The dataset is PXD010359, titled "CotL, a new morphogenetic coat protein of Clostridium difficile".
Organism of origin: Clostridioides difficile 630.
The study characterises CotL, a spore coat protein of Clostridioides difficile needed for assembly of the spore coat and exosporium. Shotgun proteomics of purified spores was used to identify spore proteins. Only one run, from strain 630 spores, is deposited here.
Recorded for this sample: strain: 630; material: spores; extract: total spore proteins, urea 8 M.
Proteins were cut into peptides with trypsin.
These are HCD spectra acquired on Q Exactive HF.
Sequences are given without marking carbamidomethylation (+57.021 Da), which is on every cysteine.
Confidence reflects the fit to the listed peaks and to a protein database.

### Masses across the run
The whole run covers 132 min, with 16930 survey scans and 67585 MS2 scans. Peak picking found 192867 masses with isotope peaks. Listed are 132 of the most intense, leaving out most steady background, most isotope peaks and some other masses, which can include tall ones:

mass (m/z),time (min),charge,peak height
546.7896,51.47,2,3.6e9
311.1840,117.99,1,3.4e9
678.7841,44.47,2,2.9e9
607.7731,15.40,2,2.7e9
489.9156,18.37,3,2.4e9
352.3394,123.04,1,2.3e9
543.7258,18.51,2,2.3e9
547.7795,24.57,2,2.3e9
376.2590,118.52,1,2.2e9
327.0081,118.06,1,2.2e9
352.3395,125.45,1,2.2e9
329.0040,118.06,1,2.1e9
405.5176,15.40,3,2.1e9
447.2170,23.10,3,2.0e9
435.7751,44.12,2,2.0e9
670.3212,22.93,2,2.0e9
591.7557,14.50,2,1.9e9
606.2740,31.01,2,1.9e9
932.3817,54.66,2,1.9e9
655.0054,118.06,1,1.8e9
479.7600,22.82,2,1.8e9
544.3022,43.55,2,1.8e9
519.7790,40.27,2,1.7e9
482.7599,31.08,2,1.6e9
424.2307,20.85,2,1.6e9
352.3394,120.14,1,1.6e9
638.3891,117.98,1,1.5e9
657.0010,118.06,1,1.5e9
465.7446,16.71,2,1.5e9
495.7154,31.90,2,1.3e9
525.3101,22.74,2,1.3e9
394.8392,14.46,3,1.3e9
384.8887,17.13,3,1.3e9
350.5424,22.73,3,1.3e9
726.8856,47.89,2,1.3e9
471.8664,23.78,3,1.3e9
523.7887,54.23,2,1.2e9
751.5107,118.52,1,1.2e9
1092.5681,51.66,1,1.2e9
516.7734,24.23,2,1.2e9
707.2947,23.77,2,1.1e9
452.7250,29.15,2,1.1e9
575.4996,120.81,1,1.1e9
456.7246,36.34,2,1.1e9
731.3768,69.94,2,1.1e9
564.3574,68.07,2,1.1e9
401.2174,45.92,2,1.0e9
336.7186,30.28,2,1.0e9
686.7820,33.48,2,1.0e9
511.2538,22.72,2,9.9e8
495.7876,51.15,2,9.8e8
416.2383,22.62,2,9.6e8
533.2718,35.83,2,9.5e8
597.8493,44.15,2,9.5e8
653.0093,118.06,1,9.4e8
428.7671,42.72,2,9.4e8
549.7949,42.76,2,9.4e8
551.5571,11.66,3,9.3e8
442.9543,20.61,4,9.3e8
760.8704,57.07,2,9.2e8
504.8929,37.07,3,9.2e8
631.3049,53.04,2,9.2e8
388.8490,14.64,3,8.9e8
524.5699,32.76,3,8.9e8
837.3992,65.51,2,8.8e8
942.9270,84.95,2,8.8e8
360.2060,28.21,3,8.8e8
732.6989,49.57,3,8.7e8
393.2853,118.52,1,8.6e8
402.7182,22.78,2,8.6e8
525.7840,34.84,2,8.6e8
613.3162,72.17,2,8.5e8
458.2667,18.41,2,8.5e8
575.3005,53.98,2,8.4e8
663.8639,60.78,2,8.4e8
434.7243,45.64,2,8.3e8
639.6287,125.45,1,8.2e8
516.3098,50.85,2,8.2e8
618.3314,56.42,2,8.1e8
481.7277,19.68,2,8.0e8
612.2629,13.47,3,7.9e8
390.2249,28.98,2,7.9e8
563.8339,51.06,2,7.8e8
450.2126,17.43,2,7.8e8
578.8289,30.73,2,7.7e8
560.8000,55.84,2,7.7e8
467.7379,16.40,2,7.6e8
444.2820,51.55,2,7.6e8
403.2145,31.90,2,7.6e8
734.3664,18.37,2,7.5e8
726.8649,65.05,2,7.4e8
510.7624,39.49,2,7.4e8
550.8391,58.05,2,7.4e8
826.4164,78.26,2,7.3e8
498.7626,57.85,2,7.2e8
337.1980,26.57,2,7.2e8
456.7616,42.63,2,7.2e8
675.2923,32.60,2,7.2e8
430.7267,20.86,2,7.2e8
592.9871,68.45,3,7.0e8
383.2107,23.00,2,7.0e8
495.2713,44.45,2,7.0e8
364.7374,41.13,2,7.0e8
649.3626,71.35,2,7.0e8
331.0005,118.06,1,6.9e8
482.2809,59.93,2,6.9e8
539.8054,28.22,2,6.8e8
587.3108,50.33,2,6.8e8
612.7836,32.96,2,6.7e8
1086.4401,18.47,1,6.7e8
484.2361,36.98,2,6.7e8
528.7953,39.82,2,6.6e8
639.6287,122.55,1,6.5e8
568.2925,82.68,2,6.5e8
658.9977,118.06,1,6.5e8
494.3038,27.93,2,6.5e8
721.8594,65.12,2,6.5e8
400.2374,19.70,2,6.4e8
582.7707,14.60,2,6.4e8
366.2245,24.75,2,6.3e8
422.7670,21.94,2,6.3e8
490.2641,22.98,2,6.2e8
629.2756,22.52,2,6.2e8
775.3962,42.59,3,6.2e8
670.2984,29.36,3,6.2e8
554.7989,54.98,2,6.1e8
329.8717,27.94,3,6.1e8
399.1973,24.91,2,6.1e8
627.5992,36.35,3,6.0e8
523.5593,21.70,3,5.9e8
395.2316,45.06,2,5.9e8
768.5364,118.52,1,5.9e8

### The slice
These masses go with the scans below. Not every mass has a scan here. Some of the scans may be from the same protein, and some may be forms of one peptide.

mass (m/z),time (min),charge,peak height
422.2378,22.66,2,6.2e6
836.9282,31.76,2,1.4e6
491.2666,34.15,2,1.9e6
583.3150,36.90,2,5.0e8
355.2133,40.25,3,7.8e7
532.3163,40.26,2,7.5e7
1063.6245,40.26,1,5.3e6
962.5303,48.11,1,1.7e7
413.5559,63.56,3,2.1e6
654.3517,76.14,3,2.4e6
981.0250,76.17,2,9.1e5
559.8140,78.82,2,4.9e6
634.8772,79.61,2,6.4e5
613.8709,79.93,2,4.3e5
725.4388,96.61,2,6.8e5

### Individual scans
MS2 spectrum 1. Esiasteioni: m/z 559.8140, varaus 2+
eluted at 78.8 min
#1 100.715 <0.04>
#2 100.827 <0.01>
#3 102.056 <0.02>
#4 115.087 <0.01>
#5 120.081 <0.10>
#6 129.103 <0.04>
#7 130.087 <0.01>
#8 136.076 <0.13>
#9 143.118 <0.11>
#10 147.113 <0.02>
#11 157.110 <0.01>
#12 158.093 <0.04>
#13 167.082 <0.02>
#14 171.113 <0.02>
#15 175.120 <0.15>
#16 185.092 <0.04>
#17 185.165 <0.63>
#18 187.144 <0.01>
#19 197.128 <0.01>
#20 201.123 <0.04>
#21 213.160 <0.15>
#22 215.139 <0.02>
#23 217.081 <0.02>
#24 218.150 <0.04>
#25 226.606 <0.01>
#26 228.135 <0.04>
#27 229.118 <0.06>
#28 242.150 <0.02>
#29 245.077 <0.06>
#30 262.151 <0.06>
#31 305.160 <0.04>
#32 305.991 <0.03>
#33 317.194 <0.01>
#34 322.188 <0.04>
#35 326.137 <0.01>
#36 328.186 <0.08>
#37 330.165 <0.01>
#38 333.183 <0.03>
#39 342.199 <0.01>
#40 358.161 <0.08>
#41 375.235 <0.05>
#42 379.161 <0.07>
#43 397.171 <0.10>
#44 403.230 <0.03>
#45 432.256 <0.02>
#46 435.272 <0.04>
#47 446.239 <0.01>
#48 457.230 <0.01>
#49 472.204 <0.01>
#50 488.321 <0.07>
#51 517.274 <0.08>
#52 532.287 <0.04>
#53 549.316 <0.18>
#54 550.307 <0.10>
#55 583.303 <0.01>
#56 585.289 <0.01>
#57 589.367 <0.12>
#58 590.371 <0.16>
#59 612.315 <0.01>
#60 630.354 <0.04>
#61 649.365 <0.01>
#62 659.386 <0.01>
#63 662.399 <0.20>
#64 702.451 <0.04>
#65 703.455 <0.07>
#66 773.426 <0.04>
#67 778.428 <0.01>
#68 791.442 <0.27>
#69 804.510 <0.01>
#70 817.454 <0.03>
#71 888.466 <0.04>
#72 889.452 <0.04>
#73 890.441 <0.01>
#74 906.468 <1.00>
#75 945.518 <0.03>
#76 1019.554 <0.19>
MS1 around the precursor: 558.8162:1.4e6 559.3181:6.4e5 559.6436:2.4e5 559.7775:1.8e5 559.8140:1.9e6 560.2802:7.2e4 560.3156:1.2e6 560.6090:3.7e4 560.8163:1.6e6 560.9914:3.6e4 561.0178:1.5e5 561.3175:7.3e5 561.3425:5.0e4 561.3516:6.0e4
Match: VLDEINLFR - very high, 99%
Assigned peaks:
102.056  imm E
120.081  imm F
157.110  y1-H2O
158.093  y1-NH3
175.120  y1
185.165  a2
201.123  internal-LD-CO
213.160  b2
217.081  internal-DE-CO
228.135  internal-IN
229.118  internal-LD
245.077  internal-DE
305.160  y2-NH3
322.188  y2
328.186  b3
358.161  internal-LDE
435.272  y3
457.230  b4
472.204  internal-DEIN
532.287  y4-NH3
549.316  y4
662.399  y5
773.426  y6-H2O
791.442  y6
888.466  y7-H2O
906.468  y7
1019.554  y8

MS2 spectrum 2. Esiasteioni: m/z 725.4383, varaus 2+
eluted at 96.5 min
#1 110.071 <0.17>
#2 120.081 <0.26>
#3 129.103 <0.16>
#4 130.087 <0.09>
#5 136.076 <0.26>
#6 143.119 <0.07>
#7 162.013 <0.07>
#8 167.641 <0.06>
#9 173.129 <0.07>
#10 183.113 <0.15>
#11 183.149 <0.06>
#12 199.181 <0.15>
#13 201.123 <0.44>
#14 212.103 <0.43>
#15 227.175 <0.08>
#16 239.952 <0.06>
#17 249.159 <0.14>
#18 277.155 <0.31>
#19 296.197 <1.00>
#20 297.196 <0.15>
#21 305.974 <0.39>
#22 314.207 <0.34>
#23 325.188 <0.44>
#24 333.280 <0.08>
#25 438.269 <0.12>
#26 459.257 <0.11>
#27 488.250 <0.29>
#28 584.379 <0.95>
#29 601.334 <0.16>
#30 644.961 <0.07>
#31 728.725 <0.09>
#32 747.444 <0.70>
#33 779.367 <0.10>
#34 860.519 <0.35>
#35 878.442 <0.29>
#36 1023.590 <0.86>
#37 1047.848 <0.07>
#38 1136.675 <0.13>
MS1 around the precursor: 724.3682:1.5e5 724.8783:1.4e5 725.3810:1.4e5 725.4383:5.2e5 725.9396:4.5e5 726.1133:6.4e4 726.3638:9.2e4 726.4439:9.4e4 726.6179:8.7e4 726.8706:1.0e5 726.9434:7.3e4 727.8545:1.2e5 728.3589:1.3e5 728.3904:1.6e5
Match: ISLIYIYPNIIK - very high, 99%
Assigned peaks:
129.103  y1-H2O
130.087  y1-NH3
136.076  imm Y
173.129  a2
183.113  b2-H2O
199.181  internal-LI-CO
201.123  b2
212.103  internal-PN
227.175  internal-LI
249.159  internal-IY-CO
277.155  internal-IY
296.197  b3-H2O
314.207  b3
325.188  internal-PNI
438.269  internal-PNII
488.250  internal-IYPN
584.379  y5
747.444  y6
860.519  y7
1023.590  y8
1136.675  y9

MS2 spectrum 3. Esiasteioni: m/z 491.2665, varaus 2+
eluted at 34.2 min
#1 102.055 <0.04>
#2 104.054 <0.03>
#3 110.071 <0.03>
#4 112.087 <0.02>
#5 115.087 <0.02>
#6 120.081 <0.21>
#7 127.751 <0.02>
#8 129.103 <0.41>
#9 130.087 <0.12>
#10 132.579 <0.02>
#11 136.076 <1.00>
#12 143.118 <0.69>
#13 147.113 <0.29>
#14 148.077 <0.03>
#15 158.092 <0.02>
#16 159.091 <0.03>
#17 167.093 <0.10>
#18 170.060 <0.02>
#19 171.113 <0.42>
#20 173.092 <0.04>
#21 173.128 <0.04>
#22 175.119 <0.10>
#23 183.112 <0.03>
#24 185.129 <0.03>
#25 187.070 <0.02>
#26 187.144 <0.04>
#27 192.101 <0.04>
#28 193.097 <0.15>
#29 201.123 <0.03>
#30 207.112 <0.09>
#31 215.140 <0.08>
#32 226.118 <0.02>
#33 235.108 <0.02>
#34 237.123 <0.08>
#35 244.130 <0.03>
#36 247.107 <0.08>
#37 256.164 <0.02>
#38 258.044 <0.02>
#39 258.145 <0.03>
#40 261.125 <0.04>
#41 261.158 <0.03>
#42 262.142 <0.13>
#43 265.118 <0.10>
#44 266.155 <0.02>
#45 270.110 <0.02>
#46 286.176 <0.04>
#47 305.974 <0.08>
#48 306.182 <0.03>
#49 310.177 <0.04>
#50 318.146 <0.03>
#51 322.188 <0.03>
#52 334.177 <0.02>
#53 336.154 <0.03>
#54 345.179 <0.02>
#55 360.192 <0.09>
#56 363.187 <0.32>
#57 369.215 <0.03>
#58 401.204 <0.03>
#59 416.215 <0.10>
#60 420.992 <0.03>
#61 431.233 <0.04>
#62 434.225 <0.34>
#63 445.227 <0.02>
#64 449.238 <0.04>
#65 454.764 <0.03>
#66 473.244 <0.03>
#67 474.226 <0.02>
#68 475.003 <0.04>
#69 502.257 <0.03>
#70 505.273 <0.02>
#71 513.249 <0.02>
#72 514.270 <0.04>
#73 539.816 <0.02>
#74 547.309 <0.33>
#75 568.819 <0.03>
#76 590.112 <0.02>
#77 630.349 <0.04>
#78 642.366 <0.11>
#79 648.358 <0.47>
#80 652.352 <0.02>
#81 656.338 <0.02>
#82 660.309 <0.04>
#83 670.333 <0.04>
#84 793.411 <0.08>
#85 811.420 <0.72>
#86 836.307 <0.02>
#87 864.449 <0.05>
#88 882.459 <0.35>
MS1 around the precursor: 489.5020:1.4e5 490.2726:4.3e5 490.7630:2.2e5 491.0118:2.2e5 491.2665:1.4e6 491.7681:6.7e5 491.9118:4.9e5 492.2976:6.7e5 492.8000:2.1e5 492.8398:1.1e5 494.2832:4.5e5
Match: VAYTLATDK - very high, 99%
Assigned peaks:
129.103  y1-H2O
130.087  y1-NH3
136.076  imm Y
143.118  a2
147.113  y1
171.113  b2
173.092  internal-AT
185.129  internal-LA
187.144  internal-TL-CO
207.112  internal-AY-CO
215.140  internal-TL
235.108  internal-AY
237.123  internal-YT-CO
244.130  y2-H2O
247.107  internal-YT-H2O
262.142  y2
265.118  internal-YT
286.176  internal-TLA
306.182  a3
318.146  internal-AYT-H2O
334.177  b3
336.154  internal-AYT
345.179  y3-H2O
363.187  y3
401.204  internal-LATD
416.215  y4-H2O
434.225  y4
449.238  internal-AYTL
547.309  y5
630.349  y6-H2O
648.358  y6
793.411  y7-H2O
811.420  y7
864.449  y8-H2O
882.459  y8

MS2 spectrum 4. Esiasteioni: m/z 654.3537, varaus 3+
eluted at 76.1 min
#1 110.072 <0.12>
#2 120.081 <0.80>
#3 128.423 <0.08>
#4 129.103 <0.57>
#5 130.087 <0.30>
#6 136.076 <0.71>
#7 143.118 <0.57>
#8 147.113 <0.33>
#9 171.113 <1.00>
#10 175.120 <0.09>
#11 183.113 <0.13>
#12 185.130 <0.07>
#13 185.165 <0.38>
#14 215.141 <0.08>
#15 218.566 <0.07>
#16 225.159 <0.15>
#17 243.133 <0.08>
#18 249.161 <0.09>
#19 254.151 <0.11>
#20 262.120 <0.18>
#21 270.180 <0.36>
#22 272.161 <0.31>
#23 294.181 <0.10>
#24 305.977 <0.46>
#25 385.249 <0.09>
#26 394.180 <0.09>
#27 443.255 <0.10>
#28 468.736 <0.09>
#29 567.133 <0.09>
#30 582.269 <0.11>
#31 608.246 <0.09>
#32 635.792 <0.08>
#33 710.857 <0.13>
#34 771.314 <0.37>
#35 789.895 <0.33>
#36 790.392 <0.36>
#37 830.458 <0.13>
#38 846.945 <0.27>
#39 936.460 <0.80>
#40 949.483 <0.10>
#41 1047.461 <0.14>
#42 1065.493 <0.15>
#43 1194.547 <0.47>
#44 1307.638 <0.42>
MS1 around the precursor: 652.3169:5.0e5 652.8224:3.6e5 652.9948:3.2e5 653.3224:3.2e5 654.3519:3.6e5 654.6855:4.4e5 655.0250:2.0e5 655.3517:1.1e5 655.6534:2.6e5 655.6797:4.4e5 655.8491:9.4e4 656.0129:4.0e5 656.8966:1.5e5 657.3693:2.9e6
Match: VAVISAILEEPKECQFK - very high, 99%
Assigned peaks:
120.081  imm F
129.103  y1-H2O
130.087  y1-NH3
143.118  a2
147.113  y1
171.113  b2
185.130  internal-AI
215.141  internal-LE-CO
243.133  internal-LE
254.151  internal-ISA-H2O
270.180  b3
272.161  internal-ISA
294.181  y2
468.736  y7++
582.269  y4
710.857  y11++
789.895  y13++
790.392  y13++ 13C
936.460  y7
1065.493  y8
1194.547  y9
1307.638  y10

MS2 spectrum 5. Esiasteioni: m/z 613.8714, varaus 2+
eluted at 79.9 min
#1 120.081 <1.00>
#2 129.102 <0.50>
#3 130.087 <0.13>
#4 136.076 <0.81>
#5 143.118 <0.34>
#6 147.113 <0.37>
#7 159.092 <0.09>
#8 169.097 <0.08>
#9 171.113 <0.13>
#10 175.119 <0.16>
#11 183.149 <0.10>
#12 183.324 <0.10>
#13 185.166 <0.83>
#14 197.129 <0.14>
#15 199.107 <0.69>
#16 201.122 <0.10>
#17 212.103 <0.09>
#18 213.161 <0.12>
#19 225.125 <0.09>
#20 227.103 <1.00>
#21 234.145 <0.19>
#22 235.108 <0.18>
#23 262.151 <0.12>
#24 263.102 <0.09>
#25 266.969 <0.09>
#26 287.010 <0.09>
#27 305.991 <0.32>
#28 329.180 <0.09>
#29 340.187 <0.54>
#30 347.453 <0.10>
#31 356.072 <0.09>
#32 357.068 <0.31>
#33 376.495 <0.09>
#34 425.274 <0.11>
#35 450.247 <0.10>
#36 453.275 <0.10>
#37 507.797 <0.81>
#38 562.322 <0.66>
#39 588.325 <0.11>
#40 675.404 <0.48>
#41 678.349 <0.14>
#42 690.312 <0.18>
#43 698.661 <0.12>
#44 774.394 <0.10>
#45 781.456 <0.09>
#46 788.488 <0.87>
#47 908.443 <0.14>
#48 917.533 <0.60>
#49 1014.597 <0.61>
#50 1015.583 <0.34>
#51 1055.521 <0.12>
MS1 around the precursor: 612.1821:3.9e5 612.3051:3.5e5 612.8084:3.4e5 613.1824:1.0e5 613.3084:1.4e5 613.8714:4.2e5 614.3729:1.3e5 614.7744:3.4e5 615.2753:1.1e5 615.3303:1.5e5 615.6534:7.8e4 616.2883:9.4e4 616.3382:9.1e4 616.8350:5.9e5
Match: unidentified

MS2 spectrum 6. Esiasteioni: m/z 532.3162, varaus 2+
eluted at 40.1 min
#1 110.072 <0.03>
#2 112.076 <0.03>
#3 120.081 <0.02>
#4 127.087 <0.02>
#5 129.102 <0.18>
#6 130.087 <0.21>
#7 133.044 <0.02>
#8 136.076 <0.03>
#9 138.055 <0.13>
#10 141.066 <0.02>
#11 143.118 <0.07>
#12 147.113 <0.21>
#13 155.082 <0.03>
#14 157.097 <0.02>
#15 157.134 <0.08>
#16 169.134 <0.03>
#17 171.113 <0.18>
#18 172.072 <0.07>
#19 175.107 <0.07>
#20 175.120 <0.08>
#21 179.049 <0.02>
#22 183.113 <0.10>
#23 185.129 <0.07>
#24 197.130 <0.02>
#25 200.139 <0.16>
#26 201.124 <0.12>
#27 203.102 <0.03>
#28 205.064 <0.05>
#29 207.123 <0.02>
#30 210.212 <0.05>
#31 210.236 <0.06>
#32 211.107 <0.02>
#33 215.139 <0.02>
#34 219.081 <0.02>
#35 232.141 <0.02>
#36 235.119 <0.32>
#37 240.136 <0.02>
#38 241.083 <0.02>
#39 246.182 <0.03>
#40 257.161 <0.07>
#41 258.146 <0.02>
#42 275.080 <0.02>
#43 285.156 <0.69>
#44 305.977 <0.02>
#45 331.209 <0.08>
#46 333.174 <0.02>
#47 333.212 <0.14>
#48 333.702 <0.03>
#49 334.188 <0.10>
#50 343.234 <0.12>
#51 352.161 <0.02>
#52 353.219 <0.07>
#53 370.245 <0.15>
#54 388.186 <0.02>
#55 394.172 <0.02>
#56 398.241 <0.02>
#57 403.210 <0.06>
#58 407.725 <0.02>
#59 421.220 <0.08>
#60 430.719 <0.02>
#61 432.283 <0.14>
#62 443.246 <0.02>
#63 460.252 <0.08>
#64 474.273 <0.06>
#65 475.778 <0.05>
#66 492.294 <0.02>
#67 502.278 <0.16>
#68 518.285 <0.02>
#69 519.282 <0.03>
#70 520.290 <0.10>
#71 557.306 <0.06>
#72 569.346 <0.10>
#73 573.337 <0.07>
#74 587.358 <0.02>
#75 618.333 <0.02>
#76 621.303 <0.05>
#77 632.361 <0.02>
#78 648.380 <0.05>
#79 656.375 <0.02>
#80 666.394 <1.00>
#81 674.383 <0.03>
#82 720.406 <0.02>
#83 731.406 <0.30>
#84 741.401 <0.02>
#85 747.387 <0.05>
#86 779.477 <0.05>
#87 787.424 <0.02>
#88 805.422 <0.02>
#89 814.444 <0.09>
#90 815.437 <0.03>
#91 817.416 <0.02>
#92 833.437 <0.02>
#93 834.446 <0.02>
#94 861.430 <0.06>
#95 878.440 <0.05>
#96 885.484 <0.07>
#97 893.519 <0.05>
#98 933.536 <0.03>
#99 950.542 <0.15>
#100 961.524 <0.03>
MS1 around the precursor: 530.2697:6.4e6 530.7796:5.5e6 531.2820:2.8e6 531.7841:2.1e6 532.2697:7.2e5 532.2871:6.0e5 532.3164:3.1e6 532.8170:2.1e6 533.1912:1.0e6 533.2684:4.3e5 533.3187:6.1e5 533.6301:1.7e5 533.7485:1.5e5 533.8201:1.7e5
Match: LGNIPHVSVK - very high, 99%
Assigned peaks:
110.072  imm H
129.102  y1-H2O
130.087  y1-NH3
143.118  a2
147.113  y1
171.113  b2
172.072  internal-GN
207.123  internal-PH-CO
235.119  internal-PH
246.182  y2
257.161  a3
285.156  b3
333.212  y3
333.702  y6++
334.188  internal-PHV
370.245  a4
398.241  b4
421.220  internal-PHVS
432.283  y4
475.778  y9++
520.290  internal-PHVSV
569.346  y5
632.361  b6
648.380  y6-H2O
666.394  y6
779.477  y7
893.519  y8
950.542  y9

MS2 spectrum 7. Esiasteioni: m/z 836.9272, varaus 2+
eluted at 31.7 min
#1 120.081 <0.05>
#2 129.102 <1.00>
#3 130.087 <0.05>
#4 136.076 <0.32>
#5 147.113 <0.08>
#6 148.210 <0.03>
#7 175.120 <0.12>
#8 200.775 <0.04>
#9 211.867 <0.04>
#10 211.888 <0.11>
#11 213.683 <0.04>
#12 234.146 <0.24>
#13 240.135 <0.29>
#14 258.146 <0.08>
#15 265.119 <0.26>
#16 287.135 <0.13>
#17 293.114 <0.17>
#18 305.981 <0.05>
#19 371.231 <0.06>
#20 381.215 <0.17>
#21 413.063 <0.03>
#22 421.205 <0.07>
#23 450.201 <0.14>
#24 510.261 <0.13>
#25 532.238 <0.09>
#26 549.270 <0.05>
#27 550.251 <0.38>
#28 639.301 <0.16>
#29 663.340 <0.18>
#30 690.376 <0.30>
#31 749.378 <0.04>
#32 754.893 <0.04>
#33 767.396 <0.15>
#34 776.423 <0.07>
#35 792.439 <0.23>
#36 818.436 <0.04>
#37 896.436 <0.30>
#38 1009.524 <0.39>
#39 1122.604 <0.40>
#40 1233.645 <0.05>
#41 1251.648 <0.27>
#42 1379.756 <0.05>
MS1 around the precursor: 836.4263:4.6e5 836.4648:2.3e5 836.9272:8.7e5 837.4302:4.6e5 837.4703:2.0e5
Match: YEKEIIEKEEFSK at M+1 - very high, 99%
Assigned peaks:
120.081  imm F
129.102  y1-H2O
130.087  y1-NH3
136.076  imm Y
147.113  y1
234.146  y2
240.135  internal-EK-H2O
258.146  internal-EK
265.119  a2
293.114  b2
371.231  internal-KEI
381.215  y3
421.205  b3
510.261  y4
532.238  b4-H2O
550.251  b4
639.301  y5
663.340  b5
690.376  y11++
749.378  y6-H2O
754.893  y12++
767.396  y6
776.423  b6
896.436  y7
1009.524  y8
1122.604  y9
1233.645  y10-H2O
1251.648  y10
1379.756  y11

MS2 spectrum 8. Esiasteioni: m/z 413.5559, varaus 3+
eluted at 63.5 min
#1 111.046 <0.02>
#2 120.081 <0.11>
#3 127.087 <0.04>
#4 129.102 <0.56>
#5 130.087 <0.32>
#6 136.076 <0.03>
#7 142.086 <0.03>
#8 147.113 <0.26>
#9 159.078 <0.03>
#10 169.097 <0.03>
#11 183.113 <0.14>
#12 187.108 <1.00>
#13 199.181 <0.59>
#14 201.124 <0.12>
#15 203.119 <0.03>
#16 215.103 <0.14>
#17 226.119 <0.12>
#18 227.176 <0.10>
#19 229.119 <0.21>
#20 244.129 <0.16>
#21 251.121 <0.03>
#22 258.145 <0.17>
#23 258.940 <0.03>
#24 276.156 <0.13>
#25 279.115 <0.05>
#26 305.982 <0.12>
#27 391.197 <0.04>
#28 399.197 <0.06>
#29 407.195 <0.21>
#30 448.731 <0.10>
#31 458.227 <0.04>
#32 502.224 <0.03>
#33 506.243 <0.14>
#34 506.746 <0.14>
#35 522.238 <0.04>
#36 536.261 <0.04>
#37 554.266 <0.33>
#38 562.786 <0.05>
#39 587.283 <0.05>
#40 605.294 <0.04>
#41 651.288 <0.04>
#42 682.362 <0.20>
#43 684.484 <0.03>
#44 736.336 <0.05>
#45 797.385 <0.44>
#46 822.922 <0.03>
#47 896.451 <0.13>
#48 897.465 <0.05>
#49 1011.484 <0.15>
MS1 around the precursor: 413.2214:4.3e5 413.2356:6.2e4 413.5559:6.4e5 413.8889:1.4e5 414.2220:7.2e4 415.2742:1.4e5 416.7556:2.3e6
Match: LLDVDKFMEK at M+1 - very high, 99%
Assigned peaks:
120.081  imm F
129.102  y1-H2O
130.087  y1-NH3
147.113  y1
187.108  internal-DV-CO
199.181  a2
201.124  internal-LD-CO
215.103  internal-DV
227.176  b2
229.119  internal-LD
244.129  internal-DK
251.121  internal-FM-CO
258.145  y2-H2O
276.156  y2
279.115  internal-FM
391.197  internal-DKF
399.197  y6++
407.195  y3
448.731  y7++
458.227  internal-DVDK
506.243  y8++
506.746  y8++ 13C
522.238  internal-DKFM
554.266  y4
562.786  y9++
682.362  y5
797.385  y6
896.451  y7
1011.484  y8

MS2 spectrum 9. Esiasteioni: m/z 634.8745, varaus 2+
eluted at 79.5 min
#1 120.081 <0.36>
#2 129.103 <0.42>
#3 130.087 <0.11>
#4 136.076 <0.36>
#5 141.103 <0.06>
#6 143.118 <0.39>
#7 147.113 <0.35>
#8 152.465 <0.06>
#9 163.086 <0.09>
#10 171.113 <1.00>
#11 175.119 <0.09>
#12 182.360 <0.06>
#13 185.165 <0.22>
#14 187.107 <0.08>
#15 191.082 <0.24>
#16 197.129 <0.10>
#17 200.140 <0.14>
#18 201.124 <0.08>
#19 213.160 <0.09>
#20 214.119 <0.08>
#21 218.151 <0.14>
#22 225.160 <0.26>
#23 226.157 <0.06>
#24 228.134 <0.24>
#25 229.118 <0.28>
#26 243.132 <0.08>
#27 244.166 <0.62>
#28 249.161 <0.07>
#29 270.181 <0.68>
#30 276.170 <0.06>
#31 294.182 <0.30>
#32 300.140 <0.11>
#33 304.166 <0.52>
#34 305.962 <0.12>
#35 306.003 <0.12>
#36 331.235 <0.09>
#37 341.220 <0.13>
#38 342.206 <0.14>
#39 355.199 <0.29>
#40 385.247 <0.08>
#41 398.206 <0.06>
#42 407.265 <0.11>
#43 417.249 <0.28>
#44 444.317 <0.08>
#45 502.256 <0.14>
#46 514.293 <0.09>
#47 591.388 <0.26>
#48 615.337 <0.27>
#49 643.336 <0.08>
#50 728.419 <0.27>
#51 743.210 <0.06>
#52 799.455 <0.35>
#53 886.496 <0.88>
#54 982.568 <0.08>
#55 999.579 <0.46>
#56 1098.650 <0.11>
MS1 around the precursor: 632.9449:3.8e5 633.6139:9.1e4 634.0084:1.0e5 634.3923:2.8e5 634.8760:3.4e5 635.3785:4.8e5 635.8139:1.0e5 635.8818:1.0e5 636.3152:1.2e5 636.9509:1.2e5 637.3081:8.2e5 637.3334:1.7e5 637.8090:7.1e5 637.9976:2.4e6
Compared with scan 4, the neutral mass is about 692.30 Da lighter. Recurring here: scan 4's b2, b3 and y1. Shifted by that mass: that scan's y10 to 615.337 (y5 here).
Match: VAVISAILEEPK - very high, 99%
Assigned peaks:
129.103  y1-H2O
130.087  y1-NH3
143.118  a2
147.113  y1
171.113  b2
185.165  internal-VI-CO
201.124  internal-IS
213.160  internal-VI
226.157  y2-H2O
243.132  internal-LE
244.166  y2
270.181  b3
355.199  y3-H2O
385.247  internal-ISAI
502.256  y4
615.337  y5
728.419  y6
799.455  y7
886.496  y8
999.579  y9
1098.650  y10

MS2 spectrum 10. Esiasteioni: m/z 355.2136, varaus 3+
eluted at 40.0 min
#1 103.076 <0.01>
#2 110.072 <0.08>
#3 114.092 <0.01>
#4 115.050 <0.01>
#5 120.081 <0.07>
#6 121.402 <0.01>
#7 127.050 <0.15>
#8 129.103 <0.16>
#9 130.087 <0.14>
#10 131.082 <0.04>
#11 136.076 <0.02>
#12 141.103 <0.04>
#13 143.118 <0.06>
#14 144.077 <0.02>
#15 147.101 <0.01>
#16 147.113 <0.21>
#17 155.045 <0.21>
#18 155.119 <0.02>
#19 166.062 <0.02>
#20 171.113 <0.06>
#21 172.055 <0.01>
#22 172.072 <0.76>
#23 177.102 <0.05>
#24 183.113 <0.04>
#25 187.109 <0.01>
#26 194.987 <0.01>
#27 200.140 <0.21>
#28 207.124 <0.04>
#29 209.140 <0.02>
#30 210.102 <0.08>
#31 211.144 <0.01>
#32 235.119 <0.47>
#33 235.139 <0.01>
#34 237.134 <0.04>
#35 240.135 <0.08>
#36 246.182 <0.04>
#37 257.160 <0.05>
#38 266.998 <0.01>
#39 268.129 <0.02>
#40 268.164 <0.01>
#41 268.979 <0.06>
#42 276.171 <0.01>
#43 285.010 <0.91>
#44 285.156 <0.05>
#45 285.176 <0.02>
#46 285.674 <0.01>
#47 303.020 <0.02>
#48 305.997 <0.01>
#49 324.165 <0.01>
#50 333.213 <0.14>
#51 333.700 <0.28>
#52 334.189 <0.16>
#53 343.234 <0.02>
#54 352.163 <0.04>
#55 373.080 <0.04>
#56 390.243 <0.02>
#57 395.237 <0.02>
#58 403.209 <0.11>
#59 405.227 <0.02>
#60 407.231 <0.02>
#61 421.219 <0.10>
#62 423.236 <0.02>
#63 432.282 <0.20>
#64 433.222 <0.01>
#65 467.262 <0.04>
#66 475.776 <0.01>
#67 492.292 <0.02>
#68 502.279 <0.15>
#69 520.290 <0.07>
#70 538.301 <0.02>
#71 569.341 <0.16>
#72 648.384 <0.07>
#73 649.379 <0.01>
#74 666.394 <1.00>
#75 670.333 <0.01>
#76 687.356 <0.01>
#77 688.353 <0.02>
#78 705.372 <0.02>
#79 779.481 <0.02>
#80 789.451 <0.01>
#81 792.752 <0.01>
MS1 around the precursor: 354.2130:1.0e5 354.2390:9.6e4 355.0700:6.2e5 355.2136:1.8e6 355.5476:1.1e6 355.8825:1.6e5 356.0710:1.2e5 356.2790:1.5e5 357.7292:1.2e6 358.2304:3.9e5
The same neutral mass as scan 6, in a different charge state and at about the same time. Recurring here: scan 6's y2, y3, y4, y5, y6, y6++, y7 and y9++.
Match: LGNIPHVSVK - very high, 99%
Assigned peaks:
110.072  imm H
129.103  y1-H2O
130.087  y1-NH3
143.118  a2
147.113  y1
171.113  b2
246.182  y2
257.160  a3
268.129  b3-NH3
276.171  y5-H2O++
285.156  b3
285.176  y5++
324.165  internal-HVS
333.213  y3
333.700  y6++
334.189  internal-PHV
390.243  y7++
421.219  internal-PHVS
423.236  internal-HVSV
432.282  y4
467.262  y9-NH3++
475.776  y9++
520.290  internal-PHVSV
569.341  y5
648.384  y6-H2O
666.394  y6
779.481  y7

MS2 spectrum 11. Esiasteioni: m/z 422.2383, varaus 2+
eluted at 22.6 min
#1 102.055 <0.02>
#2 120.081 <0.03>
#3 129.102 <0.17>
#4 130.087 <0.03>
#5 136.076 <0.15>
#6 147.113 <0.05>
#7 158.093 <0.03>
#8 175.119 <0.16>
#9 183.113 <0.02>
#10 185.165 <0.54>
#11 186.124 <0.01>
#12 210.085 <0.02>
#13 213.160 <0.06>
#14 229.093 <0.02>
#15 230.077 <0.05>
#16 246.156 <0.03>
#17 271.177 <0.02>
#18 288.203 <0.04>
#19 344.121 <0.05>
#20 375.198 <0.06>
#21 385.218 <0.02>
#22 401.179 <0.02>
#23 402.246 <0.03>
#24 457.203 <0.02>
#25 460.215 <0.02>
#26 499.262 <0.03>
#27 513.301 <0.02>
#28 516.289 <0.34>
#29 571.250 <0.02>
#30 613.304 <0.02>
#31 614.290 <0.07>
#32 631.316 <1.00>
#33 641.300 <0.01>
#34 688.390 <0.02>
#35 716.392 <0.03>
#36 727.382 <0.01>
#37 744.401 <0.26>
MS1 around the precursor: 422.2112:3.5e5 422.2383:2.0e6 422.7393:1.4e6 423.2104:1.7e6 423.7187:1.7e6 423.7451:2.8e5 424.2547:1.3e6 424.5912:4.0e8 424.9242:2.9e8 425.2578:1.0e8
Match: VIDNNLR - very high, 99%
Assigned peaks:
158.093  y1-NH3
175.119  y1
185.165  a2
213.160  b2
229.093  internal-NN
230.077  internal-DN
271.177  y2-NH3
288.203  y2
344.121  internal-DNN
385.218  y3-NH3
402.246  y3
457.203  internal-IDNN
499.262  y4-NH3
516.289  y4
613.304  y5-H2O
614.290  y5-NH3
631.316  y5
744.401  y6

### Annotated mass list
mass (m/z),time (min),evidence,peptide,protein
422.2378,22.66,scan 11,VIDNNLR,Uncharacterized protein (Q181Q9)
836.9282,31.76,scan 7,YEKEIIEKEEFSK at M+1,Uncharacterized protein (Q181Q9)
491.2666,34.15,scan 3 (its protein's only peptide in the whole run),VAYTLATDK,Amino acid permease (Q18C75) (rests on one peptide)
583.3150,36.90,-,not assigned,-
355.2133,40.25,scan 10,LGNIPHVSVK,Iron-only hydrogenase system regulator (Q185U2)
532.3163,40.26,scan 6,LGNIPHVSVK,Iron-only hydrogenase system regulator (Q185U2)
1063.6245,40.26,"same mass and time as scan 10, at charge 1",LGNIPHVSVK,Iron-only hydrogenase system regulator (Q185U2)
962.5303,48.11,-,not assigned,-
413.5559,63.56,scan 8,LLDVDKFMEK at M+1,Uncharacterized protein (Q181Q9)
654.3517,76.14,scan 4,VAVISAILEEPKECQFK,Iron-only hydrogenase system regulator (Q185U2)
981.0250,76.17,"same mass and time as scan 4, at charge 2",VAVISAILEEPKECQFK,Iron-only hydrogenase system regulator (Q185U2)
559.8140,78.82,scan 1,VLDEINLFR,Uncharacterized protein (Q181Q9)
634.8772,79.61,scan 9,VAVISAILEEPK,Iron-only hydrogenase system regulator (Q185U2)
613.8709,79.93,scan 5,not assigned,-
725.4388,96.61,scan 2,ISLIYIYPNIIK,Uncharacterized protein (Q181Q9)

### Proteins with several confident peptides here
- Scans 1, 2, 7, 8 and 11: 5 peptides of Uncharacterized protein (CD630_36560, Q181Q9). These scans cover residues 4-31, 66-75 and 79-91 of its 102 residues.
- Scans 4, 6, 9 and 10: 3 peptides of Iron-only hydrogenase system regulator (CD630_21530, Q185U2). These scans cover residues 4-20 and 66-75 of its 83 residues.